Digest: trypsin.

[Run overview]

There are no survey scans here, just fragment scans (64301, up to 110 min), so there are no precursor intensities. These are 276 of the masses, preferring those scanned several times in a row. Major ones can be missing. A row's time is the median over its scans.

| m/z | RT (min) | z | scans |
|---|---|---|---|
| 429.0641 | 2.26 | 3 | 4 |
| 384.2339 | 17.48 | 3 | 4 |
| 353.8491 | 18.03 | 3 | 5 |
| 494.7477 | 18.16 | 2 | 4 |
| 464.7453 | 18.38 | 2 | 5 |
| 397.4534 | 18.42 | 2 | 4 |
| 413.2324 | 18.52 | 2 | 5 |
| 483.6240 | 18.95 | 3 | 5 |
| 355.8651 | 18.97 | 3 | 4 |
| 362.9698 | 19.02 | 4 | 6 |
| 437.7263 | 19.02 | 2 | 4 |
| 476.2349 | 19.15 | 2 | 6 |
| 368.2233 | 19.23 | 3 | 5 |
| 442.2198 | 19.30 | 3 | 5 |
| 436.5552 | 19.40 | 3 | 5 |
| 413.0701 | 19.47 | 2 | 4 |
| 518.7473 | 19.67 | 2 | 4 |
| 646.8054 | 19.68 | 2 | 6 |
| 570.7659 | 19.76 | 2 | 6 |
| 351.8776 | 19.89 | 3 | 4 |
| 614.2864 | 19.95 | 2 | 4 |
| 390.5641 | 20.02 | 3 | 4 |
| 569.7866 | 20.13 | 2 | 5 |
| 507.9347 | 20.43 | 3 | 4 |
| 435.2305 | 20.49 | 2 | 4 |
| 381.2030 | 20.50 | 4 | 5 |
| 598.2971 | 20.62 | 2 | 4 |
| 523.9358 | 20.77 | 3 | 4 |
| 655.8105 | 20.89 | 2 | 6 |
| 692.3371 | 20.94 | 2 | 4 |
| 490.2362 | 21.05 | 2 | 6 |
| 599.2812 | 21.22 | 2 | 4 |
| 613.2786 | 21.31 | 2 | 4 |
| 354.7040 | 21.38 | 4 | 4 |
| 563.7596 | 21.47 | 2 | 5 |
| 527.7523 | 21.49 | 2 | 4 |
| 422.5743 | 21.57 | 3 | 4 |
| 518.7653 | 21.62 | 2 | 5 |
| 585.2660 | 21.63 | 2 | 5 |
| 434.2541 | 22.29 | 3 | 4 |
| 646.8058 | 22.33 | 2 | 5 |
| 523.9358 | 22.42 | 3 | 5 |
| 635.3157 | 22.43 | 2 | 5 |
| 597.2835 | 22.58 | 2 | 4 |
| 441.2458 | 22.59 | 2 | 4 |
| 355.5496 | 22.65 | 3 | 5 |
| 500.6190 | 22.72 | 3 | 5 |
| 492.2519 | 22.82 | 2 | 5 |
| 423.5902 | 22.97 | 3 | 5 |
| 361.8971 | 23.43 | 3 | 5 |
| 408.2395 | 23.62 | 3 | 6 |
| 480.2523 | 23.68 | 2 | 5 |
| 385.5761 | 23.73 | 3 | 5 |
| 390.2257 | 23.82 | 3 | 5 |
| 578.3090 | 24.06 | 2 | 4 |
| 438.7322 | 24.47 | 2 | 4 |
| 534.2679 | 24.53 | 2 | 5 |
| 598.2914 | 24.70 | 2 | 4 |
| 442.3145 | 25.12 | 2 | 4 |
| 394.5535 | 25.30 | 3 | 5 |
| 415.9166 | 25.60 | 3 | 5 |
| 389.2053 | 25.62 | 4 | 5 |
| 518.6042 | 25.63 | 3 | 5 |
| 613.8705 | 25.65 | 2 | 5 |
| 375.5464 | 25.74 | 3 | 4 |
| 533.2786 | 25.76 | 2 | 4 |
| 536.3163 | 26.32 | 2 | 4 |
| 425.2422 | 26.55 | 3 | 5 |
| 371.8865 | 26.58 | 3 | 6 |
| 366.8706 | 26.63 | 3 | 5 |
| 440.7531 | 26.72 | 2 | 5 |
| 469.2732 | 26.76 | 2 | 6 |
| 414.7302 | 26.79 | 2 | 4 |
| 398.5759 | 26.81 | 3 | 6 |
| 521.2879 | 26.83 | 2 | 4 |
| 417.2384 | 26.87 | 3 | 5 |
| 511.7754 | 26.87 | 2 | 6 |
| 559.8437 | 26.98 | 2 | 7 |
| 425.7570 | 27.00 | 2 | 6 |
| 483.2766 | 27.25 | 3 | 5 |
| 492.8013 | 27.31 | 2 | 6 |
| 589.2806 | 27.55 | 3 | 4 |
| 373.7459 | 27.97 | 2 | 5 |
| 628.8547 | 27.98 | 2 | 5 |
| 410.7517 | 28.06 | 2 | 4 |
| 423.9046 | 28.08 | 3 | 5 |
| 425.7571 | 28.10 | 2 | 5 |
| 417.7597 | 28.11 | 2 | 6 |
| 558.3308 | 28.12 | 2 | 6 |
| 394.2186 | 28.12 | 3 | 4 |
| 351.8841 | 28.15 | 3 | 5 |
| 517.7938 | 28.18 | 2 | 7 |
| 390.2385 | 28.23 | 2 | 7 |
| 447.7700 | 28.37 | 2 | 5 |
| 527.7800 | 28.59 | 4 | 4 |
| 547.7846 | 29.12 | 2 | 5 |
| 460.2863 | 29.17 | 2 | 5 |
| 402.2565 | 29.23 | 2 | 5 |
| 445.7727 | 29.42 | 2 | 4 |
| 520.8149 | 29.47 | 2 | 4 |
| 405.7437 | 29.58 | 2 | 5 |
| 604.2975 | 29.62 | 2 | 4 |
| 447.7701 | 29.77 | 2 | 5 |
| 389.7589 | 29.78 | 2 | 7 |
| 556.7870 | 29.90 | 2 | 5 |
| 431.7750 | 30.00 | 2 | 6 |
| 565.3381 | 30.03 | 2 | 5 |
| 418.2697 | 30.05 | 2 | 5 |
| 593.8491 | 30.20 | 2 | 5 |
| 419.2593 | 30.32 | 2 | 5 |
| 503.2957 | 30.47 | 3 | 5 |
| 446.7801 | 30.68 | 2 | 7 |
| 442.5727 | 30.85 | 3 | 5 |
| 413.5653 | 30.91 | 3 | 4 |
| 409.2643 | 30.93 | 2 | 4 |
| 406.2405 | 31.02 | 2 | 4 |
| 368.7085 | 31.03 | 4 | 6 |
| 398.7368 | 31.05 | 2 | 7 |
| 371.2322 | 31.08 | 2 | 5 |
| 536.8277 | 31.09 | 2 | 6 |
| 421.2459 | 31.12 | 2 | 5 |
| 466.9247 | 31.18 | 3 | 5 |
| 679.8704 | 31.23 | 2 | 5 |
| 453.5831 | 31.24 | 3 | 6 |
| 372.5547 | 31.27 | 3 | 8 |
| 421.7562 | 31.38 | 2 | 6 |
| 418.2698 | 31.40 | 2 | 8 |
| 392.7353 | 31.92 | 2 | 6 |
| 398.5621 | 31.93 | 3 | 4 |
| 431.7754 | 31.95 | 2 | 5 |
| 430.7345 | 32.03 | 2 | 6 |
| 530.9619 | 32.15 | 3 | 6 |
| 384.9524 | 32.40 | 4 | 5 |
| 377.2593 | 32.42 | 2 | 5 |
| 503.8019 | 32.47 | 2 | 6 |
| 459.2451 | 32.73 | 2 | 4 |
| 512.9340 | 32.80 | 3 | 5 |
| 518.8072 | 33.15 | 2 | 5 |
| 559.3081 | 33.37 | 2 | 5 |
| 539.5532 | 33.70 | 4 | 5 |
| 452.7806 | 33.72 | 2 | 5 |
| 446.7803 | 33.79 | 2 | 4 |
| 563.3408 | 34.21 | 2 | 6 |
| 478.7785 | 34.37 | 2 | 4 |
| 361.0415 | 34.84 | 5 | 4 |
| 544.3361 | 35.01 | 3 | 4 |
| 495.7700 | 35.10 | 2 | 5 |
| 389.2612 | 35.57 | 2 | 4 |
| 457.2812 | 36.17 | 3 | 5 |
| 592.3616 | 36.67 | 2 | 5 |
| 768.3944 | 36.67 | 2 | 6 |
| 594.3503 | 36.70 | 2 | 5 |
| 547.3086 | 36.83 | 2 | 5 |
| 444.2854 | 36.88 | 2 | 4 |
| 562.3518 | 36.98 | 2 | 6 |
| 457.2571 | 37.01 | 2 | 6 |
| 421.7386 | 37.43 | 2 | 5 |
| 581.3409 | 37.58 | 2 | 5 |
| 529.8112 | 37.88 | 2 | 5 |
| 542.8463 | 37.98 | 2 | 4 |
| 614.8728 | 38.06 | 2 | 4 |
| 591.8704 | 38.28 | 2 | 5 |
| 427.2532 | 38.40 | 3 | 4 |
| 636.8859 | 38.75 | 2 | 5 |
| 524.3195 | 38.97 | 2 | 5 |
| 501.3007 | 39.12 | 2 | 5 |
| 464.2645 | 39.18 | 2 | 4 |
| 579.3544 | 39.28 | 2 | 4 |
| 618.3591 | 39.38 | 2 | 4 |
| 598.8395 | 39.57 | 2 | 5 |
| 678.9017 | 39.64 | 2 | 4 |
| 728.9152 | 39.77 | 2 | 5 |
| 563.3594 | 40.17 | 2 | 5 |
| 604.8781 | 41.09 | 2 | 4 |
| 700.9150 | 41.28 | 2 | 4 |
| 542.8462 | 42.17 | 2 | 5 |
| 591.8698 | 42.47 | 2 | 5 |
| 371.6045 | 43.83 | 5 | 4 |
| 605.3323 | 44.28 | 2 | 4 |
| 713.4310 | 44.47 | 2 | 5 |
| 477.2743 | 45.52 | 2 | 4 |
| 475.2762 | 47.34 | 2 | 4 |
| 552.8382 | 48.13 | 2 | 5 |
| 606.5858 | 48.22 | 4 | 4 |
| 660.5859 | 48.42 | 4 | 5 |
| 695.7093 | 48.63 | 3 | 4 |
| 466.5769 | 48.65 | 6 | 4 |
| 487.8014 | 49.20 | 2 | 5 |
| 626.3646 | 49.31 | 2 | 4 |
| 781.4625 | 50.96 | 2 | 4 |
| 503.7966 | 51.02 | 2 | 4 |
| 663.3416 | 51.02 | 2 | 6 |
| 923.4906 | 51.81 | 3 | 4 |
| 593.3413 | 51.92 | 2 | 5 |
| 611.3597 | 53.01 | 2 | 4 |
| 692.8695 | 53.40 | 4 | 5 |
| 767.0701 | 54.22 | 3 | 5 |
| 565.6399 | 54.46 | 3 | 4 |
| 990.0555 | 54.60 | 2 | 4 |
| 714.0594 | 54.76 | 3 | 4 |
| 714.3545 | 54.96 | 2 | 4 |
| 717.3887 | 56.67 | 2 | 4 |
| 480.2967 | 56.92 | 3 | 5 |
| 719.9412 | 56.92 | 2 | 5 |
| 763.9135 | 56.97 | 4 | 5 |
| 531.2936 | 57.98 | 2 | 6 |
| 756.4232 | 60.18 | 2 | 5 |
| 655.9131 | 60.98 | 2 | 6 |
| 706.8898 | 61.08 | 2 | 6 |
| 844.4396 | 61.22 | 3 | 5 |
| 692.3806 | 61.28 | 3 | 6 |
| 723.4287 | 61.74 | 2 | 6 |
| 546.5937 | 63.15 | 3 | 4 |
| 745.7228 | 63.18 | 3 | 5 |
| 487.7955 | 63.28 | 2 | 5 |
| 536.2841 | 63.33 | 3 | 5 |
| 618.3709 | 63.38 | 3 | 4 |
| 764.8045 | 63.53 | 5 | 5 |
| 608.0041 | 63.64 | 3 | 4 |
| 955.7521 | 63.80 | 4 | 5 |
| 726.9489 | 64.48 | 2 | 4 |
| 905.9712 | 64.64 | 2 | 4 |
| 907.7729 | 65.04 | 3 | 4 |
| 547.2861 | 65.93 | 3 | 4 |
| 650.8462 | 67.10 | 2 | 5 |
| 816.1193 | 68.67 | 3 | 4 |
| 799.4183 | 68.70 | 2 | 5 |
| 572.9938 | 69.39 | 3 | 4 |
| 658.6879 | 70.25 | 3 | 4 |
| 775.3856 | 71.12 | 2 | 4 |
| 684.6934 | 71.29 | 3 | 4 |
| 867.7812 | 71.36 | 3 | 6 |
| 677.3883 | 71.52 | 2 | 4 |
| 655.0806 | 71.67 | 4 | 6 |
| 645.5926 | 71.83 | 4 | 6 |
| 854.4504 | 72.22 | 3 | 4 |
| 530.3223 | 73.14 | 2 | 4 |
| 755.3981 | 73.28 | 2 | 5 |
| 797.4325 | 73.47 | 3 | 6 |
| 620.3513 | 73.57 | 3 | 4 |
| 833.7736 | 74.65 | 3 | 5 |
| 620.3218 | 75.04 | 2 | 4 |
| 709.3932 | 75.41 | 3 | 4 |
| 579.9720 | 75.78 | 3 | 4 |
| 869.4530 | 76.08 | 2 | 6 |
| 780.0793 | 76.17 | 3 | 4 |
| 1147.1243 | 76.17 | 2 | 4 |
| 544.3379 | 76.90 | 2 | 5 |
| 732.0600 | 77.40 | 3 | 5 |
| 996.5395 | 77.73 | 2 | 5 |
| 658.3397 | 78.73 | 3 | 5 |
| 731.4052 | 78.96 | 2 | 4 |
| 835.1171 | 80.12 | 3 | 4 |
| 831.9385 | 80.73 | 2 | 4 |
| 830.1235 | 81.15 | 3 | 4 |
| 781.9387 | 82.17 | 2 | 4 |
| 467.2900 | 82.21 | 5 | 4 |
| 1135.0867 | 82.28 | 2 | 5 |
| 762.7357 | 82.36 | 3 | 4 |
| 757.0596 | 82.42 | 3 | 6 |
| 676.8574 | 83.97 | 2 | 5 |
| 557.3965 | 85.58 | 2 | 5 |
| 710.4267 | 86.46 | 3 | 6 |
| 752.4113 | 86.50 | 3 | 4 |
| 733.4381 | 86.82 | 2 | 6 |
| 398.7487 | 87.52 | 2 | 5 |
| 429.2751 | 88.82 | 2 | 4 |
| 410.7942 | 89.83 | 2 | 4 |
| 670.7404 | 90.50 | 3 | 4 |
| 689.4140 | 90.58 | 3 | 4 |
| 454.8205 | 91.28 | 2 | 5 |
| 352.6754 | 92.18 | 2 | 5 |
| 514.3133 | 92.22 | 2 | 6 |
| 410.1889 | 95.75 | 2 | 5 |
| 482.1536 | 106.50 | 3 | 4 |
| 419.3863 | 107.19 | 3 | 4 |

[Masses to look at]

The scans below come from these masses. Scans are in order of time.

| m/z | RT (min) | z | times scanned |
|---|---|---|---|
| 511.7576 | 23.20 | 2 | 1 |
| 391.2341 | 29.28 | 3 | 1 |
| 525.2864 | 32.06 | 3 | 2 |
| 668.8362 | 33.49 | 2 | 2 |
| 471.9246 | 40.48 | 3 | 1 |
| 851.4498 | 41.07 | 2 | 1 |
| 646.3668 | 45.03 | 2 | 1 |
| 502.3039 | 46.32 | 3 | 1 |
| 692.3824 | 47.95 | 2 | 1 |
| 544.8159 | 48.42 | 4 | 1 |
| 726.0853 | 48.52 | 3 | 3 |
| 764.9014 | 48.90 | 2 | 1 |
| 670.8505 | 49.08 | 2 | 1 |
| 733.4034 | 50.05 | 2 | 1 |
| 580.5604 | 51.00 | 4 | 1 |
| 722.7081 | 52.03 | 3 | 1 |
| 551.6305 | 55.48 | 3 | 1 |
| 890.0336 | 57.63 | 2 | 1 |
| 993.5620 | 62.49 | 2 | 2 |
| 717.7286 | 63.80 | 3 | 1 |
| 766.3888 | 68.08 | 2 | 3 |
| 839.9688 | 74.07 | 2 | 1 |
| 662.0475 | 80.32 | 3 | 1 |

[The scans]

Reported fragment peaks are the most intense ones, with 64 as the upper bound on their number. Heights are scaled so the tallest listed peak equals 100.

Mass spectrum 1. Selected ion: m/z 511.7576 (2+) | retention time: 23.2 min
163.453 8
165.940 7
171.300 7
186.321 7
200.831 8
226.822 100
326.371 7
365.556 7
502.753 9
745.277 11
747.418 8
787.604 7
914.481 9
Call: unknown

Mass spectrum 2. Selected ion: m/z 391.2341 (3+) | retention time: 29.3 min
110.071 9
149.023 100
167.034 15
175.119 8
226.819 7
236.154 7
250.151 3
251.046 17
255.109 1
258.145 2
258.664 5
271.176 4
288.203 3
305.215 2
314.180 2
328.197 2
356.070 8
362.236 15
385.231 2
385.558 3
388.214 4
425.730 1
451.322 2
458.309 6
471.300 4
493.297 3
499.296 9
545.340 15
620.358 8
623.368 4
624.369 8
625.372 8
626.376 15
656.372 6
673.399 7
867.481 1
Call: (tmtpro)-GHQSGIIR
Reliability: 99%
Runners-up: nothing close
Peak identities: {"immonium H": 110.071, "y1": 175.119, "b2^2": 250.151, "internal-SGI": 258.145, "y2-NH3": 271.176, "y2": 288.203, "intact tag": 305.215, "b3^2": 314.180, "y6-H2O^2": 328.197, "b1": 362.236, "prec-H2O^3": 385.231, "prec-NH3^3": 385.558, "y4": 458.309, "a2": 471.300, "b2": 499.296, "y5": 545.340, "y6-NH3": 656.372, "y6": 673.399}

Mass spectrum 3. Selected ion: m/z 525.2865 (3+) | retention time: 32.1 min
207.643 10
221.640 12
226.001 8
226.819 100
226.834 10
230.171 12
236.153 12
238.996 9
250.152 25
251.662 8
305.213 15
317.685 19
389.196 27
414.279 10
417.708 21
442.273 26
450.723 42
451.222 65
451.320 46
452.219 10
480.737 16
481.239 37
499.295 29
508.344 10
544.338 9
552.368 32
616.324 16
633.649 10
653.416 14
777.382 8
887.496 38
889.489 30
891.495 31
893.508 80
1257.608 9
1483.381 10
Call: (tmtpro)-HGYDGSTTK(tmtpro)
Reliability: 99%
Runners-up: nothing close
Peak identities: {"b1^2": 221.640, "b2^2": 250.152, "intact tag": 305.213, "b4^2": 389.196, "a1": 414.279, "b5^2": 417.708, "b1": 442.273, "y1": 451.320, "b6-H2O^2": 452.219, "b2": 499.295, "y2": 552.368, "y3": 653.416, "b4": 777.382}

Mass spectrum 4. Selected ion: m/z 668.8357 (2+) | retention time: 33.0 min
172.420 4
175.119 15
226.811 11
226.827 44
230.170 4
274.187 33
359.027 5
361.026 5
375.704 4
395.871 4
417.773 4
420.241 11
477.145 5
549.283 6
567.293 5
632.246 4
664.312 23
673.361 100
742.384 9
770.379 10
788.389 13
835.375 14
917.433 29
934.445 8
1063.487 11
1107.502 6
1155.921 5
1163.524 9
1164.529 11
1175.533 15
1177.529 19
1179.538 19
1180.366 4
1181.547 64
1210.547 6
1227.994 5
Call: (tmtpro)-DEN(deam)GNVEVR
Reliability: 99%
Runners-up: nothing close
Peak identities: {"y1": 175.119, "y2": 274.187, "b1": 420.241, "b2": 549.283, "b3": 664.312, "y6": 673.361, "y7-H2O": 770.379, "y7": 788.389, "b5": 835.375, "y8": 917.433, "b6": 934.445, "b7": 1063.487}

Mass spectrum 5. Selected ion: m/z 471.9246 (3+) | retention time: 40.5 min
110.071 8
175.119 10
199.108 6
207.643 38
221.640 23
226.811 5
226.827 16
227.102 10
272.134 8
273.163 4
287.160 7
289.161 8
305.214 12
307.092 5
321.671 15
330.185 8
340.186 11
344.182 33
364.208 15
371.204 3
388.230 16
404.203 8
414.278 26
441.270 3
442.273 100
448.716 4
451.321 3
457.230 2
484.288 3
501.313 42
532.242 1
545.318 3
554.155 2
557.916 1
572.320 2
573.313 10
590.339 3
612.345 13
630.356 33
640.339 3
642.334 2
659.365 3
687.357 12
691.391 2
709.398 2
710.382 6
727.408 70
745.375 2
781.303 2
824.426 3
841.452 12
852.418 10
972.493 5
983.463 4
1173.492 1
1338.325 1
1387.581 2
Call: (tmtpro)-HMNPELVNR
Reliability: 99%
Runners-up: nothing close
Peak identities: {"immonium H": 110.071, "y1": 175.119, "internal-PE-CO": 199.108, "b1^2": 221.640, "internal-PE": 227.102, "y2-NH3": 272.134, "b2^2": 287.160, "y2": 289.161, "intact tag": 305.214, "internal-PEL": 340.186, "b3^2": 344.182, "y6^2": 364.208, "y3-NH3": 371.204, "y3": 388.230, "a1": 414.278, "b1": 442.273, "b5-NH3^2": 448.716, "b5^2": 457.230, "y4-NH3": 484.288, "y4": 501.313, "a2": 545.318, "b2": 573.313, "y5-H2O": 612.345, "y5": 630.356, "a3": 659.365, "b3": 687.357, "y6-H2O": 709.398, "y6-NH3": 710.382, "y6": 727.408, "y7-NH3": 824.426, "y7": 841.452, "y8": 972.493}

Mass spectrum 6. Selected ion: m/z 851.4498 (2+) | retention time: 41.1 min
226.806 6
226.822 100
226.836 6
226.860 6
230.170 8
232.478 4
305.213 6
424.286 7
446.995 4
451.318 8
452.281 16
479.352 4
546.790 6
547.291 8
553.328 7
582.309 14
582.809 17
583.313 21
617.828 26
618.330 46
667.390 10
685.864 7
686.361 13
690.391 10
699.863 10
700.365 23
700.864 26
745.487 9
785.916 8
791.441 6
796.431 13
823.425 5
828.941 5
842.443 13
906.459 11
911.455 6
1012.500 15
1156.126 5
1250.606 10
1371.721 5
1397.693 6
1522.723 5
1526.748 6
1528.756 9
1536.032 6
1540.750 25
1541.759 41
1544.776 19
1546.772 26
Call: (tmtpro)-FTHTDESEK(tmtpro)
Reliability: 99%
Runners-up: nothing close
Peak identities: {"intact tag": 305.213, "a1": 424.286, "y1": 451.318, "b1": 452.281, "b2": 553.328, "y3": 667.390, "b3": 690.391, "b4": 791.441, "y4": 796.431, "prec-H2O^2": 842.443, "b5": 906.459, "y5": 911.455, "y6": 1012.500, "y8": 1250.606}

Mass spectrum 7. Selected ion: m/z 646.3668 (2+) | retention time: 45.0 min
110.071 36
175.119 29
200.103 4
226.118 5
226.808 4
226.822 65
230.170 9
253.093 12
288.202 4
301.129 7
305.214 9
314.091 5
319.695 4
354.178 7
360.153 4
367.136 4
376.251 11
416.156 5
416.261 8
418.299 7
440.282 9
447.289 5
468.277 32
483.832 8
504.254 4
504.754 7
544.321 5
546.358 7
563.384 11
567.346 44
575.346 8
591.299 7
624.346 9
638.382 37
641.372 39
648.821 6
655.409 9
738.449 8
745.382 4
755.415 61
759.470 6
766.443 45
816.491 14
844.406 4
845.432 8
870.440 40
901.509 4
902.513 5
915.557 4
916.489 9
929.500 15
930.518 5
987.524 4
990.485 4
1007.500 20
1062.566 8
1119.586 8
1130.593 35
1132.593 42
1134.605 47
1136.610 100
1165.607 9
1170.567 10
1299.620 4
Call: (tmtpro)-AAQALGVSDR
Reliability: 90%
Runners-up: nothing close
Peak identities: {"y1": 175.119, "intact tag": 305.214, "y3-NH3": 360.153, "b1": 376.251, "b2": 447.289, "b3": 575.346, "b5": 759.470, "b6": 816.491, "b7": 915.557, "y9": 916.489}
Probable second peptide in the scan: (tmtpro)-YVAQYHDNPQQLR, 3+, precursor 646.00. Ions: y2 288.202, y3 416.261, y4 544.321, b2 567.346, b3 638.382, y5 641.372, y6 755.415, b4 766.443, y7 870.440, b5 929.500, y8 1007.500, y9 1170.567

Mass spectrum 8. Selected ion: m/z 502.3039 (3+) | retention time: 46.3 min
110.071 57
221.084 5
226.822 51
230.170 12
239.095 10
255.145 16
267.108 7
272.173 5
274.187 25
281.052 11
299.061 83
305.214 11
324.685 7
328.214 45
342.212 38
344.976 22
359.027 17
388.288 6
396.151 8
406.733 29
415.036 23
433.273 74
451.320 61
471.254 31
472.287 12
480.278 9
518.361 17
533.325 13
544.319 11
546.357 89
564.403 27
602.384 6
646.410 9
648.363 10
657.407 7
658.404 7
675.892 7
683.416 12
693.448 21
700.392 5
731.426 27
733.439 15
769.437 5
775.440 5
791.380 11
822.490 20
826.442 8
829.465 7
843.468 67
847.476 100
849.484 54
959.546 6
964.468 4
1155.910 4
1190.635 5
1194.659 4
Call: (tmtpro)-QLHEELK(tmtpro)
Reliability: 99%
Runners-up: nothing close
Peak identities: {"immonium H": 110.071, "internal-HE": 267.108, "intact tag": 305.214, "b3^2": 342.212, "internal-HEE": 396.151, "b4^2": 406.733, "b1": 433.273, "y1": 451.320, "b5^2": 471.254, "y5^2": 480.278, "a2": 518.361, "b2": 546.357, "y2": 564.403, "b3": 683.416, "y3": 693.448, "y4": 822.490, "y5": 959.546}

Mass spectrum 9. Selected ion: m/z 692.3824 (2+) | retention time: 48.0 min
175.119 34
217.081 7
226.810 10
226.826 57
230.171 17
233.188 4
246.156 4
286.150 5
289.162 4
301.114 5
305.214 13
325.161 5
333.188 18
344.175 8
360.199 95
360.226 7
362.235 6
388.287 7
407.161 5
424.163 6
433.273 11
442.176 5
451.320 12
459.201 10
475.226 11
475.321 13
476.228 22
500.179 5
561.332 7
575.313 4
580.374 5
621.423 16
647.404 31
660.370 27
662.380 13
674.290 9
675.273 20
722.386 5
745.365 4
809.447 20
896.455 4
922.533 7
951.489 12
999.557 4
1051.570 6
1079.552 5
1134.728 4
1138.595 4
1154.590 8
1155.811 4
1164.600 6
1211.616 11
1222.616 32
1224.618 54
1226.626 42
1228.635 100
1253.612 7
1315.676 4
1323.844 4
Call: (tmtpro)-QQTFIESAR
Reliability: 99%
Runners-up: nothing close
Peak identities: {"y1": 175.119, "y2": 246.156, "intact tag": 305.214, "y3": 333.188, "b1": 433.273, "b2": 561.332, "y5": 575.313, "b3": 662.380, "y6": 722.386, "b4": 809.447, "b5": 922.533, "y8": 951.489, "b6": 1051.570}

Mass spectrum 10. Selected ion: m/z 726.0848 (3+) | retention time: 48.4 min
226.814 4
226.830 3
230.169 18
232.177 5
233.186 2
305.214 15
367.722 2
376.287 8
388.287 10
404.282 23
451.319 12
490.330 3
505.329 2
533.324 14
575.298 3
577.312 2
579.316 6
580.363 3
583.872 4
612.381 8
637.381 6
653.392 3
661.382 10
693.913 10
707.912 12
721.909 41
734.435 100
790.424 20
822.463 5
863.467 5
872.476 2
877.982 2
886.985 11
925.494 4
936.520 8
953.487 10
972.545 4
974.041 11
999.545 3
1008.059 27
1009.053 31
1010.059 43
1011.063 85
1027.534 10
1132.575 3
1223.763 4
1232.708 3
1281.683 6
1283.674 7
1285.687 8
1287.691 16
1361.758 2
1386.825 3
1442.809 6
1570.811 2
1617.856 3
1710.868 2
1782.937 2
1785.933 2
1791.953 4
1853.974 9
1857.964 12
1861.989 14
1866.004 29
Call: (tmtpro)-VEQEYGK(tmtpro)PGEK(tmtpro)
Reliability: 99%
Runners-up: nothing close
Peak identities: {"intact tag": 305.214, "y4^2": 367.722, "a1": 376.287, "b1": 404.282, "y1": 451.319, "internal-GK(tmtpro)": 490.330, "a2": 505.329, "b2": 533.324, "y2": 580.363, "y5^2": 583.872, "y6^2": 612.381, "y3": 637.381, "internal-YGK(tmtpro)": 653.392, "b3": 661.382, "y7^2": 693.913, "b7^2": 721.909, "y4": 734.435, "b4": 790.424, "y9^2": 822.463, "b10^2": 863.467, "y10-H2O^2": 877.982, "y10^2": 886.985, "a5": 925.494, "b5": 953.487, "y6": 1223.763, "y7": 1386.825, "b7": 1442.809}

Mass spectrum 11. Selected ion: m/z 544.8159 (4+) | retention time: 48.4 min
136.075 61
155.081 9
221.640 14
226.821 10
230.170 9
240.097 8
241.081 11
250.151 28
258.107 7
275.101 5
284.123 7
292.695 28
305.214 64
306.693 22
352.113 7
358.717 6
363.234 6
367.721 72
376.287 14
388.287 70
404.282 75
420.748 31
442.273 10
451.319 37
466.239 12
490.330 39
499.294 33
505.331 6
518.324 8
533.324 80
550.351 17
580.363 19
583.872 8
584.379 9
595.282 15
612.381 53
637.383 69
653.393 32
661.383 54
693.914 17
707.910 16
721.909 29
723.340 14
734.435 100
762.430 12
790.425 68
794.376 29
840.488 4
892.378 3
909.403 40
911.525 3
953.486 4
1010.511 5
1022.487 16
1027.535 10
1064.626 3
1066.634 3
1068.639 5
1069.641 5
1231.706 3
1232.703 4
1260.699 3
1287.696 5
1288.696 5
The same neutral mass as scan 10, at another charge and at about the same time. The peaks in common include that scan's y1, y2, y3, y4, y4^2, y5^2, y6^2 and y7^2.
Call: (tmtpro)-VEQEYGK(tmtpro)PGEK(tmtpro)
Reliability: 99%
Runners-up: nothing close
Peak identities: {"immonium Y": 136.075, "internal-PG": 155.081, "internal-EQ-H2O": 240.097, "internal-EQ": 258.107, "internal-PGE": 284.123, "intact tag": 305.214, "y4-H2O^2": 358.717, "y4^2": 367.721, "a1": 376.287, "b1": 404.282, "y1": 451.319, "internal-GK(tmtpro)": 490.330, "a2": 505.331, "b2": 533.324, "y2": 580.363, "y5^2": 583.872, "y5^2 13C": 584.379, "y6^2": 612.381, "y3": 637.383, "internal-YGK(tmtpro)": 653.393, "b3": 661.383, "y7^2": 693.914, "b7^2": 721.909, "y4": 734.435, "a4": 762.430, "b4": 790.425, "b5": 953.486, "b6": 1010.511}
Probable second peptide in the scan: (tmtpro)-HGLLDAQEYQR, 3+, precursor 545.29. Ions: y3 466.239, b2 499.294, y4 595.282, y5 723.340, y6 794.376, b5 840.488, y7 909.403, b6 911.525, y8 1022.487

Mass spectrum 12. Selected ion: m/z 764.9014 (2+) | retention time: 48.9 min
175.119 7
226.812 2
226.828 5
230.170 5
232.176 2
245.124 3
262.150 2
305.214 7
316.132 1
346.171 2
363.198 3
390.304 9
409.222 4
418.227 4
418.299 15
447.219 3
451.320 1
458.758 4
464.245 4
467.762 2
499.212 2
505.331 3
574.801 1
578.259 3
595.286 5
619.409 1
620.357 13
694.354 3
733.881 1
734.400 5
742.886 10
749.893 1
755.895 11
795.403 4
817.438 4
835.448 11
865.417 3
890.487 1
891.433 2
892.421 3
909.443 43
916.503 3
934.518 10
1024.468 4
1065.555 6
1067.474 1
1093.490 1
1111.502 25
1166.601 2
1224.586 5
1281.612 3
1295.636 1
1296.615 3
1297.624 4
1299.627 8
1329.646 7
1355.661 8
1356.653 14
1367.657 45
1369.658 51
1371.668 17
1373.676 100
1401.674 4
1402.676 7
Call: (tmtpro)-ISDNTVMTTSR
Reliability: 99%
Runners-up: nothing close
Peak identities: {"y1": 175.119, "y2-NH3": 245.124, "y2": 262.150, "intact tag": 305.214, "y3-NH3": 346.171, "y3": 363.198, "a1": 390.304, "b1": 418.299, "y4-NH3": 447.219, "y4": 464.245, "b2": 505.331, "y5-NH3": 578.259, "y5": 595.286, "b3": 620.357, "y6": 694.354, "b4": 734.400, "prec-H2O^2": 755.895, "y7": 795.403, "b5-H2O": 817.438, "b5": 835.448, "y8-H2O": 891.433, "y8-NH3": 892.421, "y8": 909.443, "b6-H2O": 916.503, "b6": 934.518, "y9": 1024.468, "b7": 1065.555, "y10-H2O": 1093.490, "y10": 1111.502, "b8": 1166.601}

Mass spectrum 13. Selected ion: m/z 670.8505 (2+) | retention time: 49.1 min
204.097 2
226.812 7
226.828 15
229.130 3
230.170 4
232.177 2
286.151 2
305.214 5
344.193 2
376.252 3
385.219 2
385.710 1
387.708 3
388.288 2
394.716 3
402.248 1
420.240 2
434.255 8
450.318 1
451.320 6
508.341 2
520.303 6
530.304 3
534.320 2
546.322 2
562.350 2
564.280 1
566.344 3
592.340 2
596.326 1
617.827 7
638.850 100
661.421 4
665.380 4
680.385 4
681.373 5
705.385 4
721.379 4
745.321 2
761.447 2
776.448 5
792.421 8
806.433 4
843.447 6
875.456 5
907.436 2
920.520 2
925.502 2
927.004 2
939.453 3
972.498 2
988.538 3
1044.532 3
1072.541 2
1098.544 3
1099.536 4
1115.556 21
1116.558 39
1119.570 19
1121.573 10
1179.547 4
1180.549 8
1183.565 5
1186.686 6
Call: (tmtpro)-EWTAM(ox)VQR
Reliability: 90%
Runners-up: nothing close
Peak identities: {"y2-NH3": 286.151, "intact tag": 305.214, "y3-NH3": 385.219, "y3": 402.248, "b1": 434.255, "a2": 592.340, "prec-CH4SO^2": 638.850, "b3": 721.379, "b4": 792.421, "y7-CH4SO": 843.447, "b5-CH4SO": 875.456, "y7": 907.436, "b5": 939.453}

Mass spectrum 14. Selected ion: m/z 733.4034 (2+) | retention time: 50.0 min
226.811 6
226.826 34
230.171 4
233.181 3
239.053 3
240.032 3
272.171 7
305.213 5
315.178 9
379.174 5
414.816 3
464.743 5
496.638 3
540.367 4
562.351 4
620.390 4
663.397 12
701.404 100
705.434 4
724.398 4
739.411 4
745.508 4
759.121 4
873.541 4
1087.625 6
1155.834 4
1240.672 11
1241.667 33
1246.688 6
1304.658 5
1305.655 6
Call: (tmtpro)-GTVTPIVDM(ox)GR
Reliability: 90%
Runners-up: nothing close
Peak identities: {"intact tag": 305.213, "y3-CH4SO": 315.178, "y3": 379.174, "b3": 562.351, "b4": 663.397, "prec-CH4SO^2": 701.404, "prec-H2O^2": 724.398, "y7-CH4SO": 739.411, "b6": 873.541, "b8": 1087.625}

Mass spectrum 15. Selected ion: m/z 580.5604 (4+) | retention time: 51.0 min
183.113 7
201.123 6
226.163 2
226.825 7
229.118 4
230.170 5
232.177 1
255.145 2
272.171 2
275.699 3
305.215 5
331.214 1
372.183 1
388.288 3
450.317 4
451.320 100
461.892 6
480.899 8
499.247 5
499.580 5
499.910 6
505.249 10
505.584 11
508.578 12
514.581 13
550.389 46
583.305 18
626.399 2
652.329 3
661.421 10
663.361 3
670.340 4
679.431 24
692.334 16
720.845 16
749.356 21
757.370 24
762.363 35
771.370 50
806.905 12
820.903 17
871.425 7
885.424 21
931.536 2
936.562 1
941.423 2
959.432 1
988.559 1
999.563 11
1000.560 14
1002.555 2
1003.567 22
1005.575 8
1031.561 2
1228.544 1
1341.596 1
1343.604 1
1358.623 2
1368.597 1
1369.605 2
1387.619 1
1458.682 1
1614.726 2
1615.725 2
Call: (tmtpro)-YDSTHGRFDGTVEVK(tmtpro)
Reliability: 99%
Runners-up: nothing close
Peak identities: {"internal-TV-H2O": 183.113, "internal-TV": 201.123, "y1^2": 226.163, "internal-VE": 229.118, "y2^2": 275.699, "intact tag": 305.215, "y3-H2O^2": 331.214, "y1": 451.320, "b9^3": 461.892, "b10^3": 480.899, "b11^3": 514.581, "y2": 550.389, "b2": 583.305, "b3-H2O": 652.329, "y3-H2O": 661.421, "b3": 670.340, "y3": 679.431, "b9^2": 692.334, "b10^2": 720.845, "b11-H2O^2": 762.363, "b12^2": 820.903, "b13^2": 885.424, "y6": 936.562}

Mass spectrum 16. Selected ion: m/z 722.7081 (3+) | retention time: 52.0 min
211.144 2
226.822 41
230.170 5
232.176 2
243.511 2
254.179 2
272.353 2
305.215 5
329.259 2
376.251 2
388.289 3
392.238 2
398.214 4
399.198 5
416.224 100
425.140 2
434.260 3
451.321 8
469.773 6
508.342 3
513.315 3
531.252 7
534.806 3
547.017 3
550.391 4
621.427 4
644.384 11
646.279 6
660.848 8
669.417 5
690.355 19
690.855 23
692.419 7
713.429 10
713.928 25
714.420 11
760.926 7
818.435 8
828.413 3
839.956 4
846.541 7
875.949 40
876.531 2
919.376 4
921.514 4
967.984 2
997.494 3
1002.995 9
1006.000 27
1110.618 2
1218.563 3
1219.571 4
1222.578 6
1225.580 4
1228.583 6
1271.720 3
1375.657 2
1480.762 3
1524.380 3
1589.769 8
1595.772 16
Call: (tmtpro)-AYSGVRPLVASDDDPSGR
Reliability: 90%
Runners-up: nothing close
Peak identities: {"intact tag": 305.215, "b1": 376.251, "y4-H2O": 398.214, "y4-NH3": 399.198, "y4": 416.224, "b6^2": 469.773, "y5": 531.252, "y6": 646.279, "b12^2": 760.926, "b13^2": 818.435, "b14^2": 875.949, "y9": 919.376, "b6-NH3": 921.514, "b16^2": 967.984, "y12": 1228.583}

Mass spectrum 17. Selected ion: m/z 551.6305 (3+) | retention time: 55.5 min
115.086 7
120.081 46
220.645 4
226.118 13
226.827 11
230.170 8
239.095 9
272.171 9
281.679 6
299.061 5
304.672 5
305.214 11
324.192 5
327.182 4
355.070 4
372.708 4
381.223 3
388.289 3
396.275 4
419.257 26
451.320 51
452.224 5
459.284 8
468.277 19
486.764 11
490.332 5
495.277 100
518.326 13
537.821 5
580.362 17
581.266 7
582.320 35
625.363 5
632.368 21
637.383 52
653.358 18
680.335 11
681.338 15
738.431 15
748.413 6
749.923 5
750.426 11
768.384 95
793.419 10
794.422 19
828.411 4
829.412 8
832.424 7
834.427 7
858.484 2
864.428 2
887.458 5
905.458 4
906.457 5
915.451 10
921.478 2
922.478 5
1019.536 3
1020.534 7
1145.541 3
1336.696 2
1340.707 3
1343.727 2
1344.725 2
Call: (tmtpro)-YNADFTGEK(tmtpro)
Reliability: 99%
Runners-up: nothing close
Peak identities: {"immonium F": 120.081, "y2-H2O^2": 281.679, "intact tag": 305.214, "y1": 451.320, "b1": 468.277, "y2": 580.362, "b2": 582.320, "a3": 625.363, "y3": 637.383, "b3": 653.358, "y4": 738.431, "b4": 768.384, "a5": 887.458, "b5": 915.451}

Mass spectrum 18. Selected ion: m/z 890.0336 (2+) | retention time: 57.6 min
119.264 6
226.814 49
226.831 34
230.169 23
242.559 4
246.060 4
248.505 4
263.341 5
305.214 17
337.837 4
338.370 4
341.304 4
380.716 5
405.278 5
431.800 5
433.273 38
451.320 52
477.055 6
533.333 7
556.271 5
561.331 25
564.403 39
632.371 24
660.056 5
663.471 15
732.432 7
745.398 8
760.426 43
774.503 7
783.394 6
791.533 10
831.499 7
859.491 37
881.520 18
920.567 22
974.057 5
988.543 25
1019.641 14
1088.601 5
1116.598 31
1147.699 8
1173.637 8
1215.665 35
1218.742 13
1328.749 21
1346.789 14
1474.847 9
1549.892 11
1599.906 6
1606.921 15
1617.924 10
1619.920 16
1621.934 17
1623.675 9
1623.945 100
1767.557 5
Call: (tmtpro)-QQAQVEQVLK(tmtpro)
Reliability: 99%
Runners-up: nothing close
Peak identities: {"intact tag": 305.214, "a1": 405.278, "b1": 433.273, "y1": 451.320, "a2": 533.333, "b2": 561.331, "y2": 564.403, "b3": 632.371, "y3": 663.471, "a4": 732.432, "b4": 760.426, "y4-NH3": 774.503, "y4": 791.533, "a5": 831.499, "b5": 859.491, "prec-NH3^2": 881.520, "y5": 920.567, "b6": 988.543, "y6": 1019.641, "a7": 1088.601, "b7": 1116.598, "y7": 1147.699, "b8": 1215.665, "y8": 1218.742, "b9": 1328.749, "y9": 1346.789}

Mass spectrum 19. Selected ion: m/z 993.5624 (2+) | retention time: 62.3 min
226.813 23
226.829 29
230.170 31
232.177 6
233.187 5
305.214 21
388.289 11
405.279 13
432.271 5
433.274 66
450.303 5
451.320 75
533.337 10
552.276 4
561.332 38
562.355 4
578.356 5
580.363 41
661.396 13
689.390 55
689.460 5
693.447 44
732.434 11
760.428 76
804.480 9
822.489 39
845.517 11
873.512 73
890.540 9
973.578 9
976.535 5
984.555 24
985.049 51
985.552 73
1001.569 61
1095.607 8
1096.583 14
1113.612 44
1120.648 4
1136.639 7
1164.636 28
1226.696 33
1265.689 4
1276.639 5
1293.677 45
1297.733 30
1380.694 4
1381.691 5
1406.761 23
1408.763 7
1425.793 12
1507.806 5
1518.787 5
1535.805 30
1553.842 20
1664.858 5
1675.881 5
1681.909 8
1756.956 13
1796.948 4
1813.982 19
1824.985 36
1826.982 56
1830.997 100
Call: (tmtpro)-QQQALQYELEK(tmtpro)
Reliability: 99%
Runners-up: nothing close
Peak identities: {"intact tag": 305.214, "a1": 405.279, "b1": 433.274, "y1": 451.320, "a2": 533.337, "b2": 561.332, "y2-H2O": 562.355, "y2": 580.363, "a3": 661.396, "b3": 689.390, "y3": 693.447, "a4": 732.434, "b4": 760.428, "y4-H2O": 804.480, "y4": 822.489, "a5": 845.517, "b5": 873.512, "a6": 973.578, "prec-H2O^2": 984.555, "prec-NH3^2": 985.049, "y5": 985.552, "b6": 1001.569, "y6-H2O": 1095.607, "y6-NH3": 1096.583, "y6": 1113.612, "a7": 1136.639, "b7": 1164.636, "y7": 1226.696, "a8": 1265.689, "b8-NH3": 1276.639, "b8": 1293.677, "y8": 1297.733, "b9": 1406.761, "y9-NH3": 1408.763, "y9": 1425.793, "a10": 1507.806, "b10-NH3": 1518.787, "b10": 1535.805, "y10": 1553.842}

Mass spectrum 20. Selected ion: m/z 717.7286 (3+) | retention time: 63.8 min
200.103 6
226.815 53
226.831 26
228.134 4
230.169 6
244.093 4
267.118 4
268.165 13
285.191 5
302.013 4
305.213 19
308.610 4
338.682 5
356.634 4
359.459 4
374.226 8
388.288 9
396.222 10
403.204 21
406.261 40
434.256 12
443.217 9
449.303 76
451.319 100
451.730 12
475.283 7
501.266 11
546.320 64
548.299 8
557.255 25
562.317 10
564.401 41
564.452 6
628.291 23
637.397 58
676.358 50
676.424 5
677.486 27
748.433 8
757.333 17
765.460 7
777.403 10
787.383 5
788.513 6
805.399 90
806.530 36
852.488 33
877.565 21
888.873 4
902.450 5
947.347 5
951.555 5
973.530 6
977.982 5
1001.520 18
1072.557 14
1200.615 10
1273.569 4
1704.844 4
Call: (tmtpro)-EQNEPVAQVSQWK(tmtpro)
Reliability: 99%
Runners-up: nothing close
Peak identities: {"internal-AQ": 200.103, "internal-QV": 228.134, "internal-NE": 244.093, "internal-PVA": 268.165, "intact tag": 305.213, "internal-PVAQ": 396.222, "a1": 406.261, "b1": 434.256, "y1": 451.319, "b2": 562.317, "y2": 637.397, "b3": 676.358, "y3-NH3": 748.433, "y3": 765.460, "a4": 777.403, "b4-H2O": 787.383, "b4": 805.399, "y4": 852.488, "b5": 902.450, "y5": 951.555, "a6": 973.530, "b6": 1001.520, "b7": 1072.557, "b8": 1200.615}

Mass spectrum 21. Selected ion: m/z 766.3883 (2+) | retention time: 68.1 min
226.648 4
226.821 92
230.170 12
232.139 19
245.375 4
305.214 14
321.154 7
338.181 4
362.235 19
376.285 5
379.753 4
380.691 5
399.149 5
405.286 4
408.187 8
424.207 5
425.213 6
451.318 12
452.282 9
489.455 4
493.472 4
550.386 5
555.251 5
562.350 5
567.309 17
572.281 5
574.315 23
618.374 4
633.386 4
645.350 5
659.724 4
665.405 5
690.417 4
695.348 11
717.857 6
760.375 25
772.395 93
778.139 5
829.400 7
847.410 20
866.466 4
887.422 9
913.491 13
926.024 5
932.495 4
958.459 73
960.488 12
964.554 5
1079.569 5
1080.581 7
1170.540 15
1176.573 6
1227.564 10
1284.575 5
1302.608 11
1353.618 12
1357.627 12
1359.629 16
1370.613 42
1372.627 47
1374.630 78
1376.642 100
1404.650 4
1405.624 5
Call: (tmtpro)-GPDADSLFSYR
Reliability: 99%
Runners-up: nothing close
Peak identities: {"intact tag": 305.214, "y2-NH3": 321.154, "y2": 338.181, "b1": 362.235, "internal-PDAD": 399.149, "y3-NH3": 408.187, "y3": 425.213, "y4-NH3": 555.251, "y4": 572.281, "b3": 574.315, "b4": 645.350, "b5": 760.375, "y6": 772.395, "b6-H2O": 829.400, "b6": 847.410, "y7": 887.422, "a7": 932.495, "y8": 958.459, "b7": 960.488, "y10": 1170.540, "b9-H2O": 1176.573}

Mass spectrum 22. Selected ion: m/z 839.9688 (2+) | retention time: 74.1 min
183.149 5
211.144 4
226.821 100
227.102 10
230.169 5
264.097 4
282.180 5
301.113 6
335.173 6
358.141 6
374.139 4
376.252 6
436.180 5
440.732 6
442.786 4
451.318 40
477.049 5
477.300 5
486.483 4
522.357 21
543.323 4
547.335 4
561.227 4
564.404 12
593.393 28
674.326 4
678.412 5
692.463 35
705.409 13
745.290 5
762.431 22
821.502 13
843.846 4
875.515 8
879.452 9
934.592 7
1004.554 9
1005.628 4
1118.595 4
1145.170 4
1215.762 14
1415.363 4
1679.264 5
Call: GDQYPIALEGALK(tmtpro)
Reliability: 99%
Runners-up: nothing close
Peak identities: {"internal-PIA": 282.180, "b3": 301.113, "y1": 451.318, "b5": 561.227, "y2": 564.404, "b6": 674.326, "y4": 692.463, "y5": 821.502, "y6": 934.592, "y7": 1005.628, "y9": 1215.762}

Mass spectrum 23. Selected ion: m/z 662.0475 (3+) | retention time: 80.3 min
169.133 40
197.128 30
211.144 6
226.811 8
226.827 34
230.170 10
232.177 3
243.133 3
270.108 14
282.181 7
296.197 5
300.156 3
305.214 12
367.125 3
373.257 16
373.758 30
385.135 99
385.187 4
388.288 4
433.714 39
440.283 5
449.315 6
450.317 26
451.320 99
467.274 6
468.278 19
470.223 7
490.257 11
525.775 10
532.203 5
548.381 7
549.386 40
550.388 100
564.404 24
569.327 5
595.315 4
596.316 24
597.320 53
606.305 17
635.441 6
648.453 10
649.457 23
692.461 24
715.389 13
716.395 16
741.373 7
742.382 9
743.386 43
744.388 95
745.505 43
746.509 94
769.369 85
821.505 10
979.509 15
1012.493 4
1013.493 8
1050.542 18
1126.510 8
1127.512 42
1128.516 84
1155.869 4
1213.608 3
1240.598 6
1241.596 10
Compared with scan 22, the neutral mass is about 305.20 Da heavier. The peaks in common include that scan's y1, y2, y4 and y5. Shifted by that mass: that scan's b3 to 606.305, b6 to 979.509.
Call: (tmtpro)-GDQ(deam)YPIALEGALK(tmtpro)
Reliability: 95%
Runners-up: nothing close
Peak identities: {"intact tag": 305.214, "y1": 451.320, "y2": 564.404, "b3": 606.305, "y3": 635.441, "y4": 692.461, "a4": 741.373, "b4": 769.369, "y5": 821.505, "b6": 979.509, "b7": 1050.542}

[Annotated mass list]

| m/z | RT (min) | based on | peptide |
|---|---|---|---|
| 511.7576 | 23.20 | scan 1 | unknown |
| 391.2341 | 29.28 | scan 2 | (tmtpro)-GHQSGIIR |
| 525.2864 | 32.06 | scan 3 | (tmtpro)-HGYDGSTTK(tmtpro) |
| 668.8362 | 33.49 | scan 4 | (tmtpro)-DEN(deam)GNVEVR |
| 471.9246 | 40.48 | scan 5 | (tmtpro)-HMNPELVNR |
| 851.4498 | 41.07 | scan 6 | (tmtpro)-FTHTDESEK(tmtpro) |
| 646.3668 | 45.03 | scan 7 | (tmtpro)-AAQALGVSDR |
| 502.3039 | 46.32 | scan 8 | (tmtpro)-QLHEELK(tmtpro) |
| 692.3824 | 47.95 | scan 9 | (tmtpro)-QQTFIESAR |
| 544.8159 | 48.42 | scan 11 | (tmtpro)-VEQEYGK(tmtpro)PGEK(tmtpro) |
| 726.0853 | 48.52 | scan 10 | (tmtpro)-VEQEYGK(tmtpro)PGEK(tmtpro) |
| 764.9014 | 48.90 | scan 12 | (tmtpro)-ISDNTVMTTSR |
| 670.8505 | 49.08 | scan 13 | (tmtpro)-EWTAM(ox)VQR |
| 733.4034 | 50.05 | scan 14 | (tmtpro)-GTVTPIVDM(ox)GR |
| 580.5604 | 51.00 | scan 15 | (tmtpro)-YDSTHGRFDGTVEVK(tmtpro) |
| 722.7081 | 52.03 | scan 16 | (tmtpro)-AYSGVRPLVASDDDPSGR |
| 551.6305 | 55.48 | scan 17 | (tmtpro)-YNADFTGEK(tmtpro) |
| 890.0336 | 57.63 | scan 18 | (tmtpro)-QQAQVEQVLK(tmtpro) |
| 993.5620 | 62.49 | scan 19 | (tmtpro)-QQQALQYELEK(tmtpro) |
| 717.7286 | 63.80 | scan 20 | (tmtpro)-EQNEPVAQVSQWK(tmtpro) |
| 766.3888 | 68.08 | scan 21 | (tmtpro)-GPDADSLFSYR |
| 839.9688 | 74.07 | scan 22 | GDQYPIALEGALK(tmtpro) |
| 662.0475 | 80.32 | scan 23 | (tmtpro)-GDQ(deam)YPIALEGALK(tmtpro) |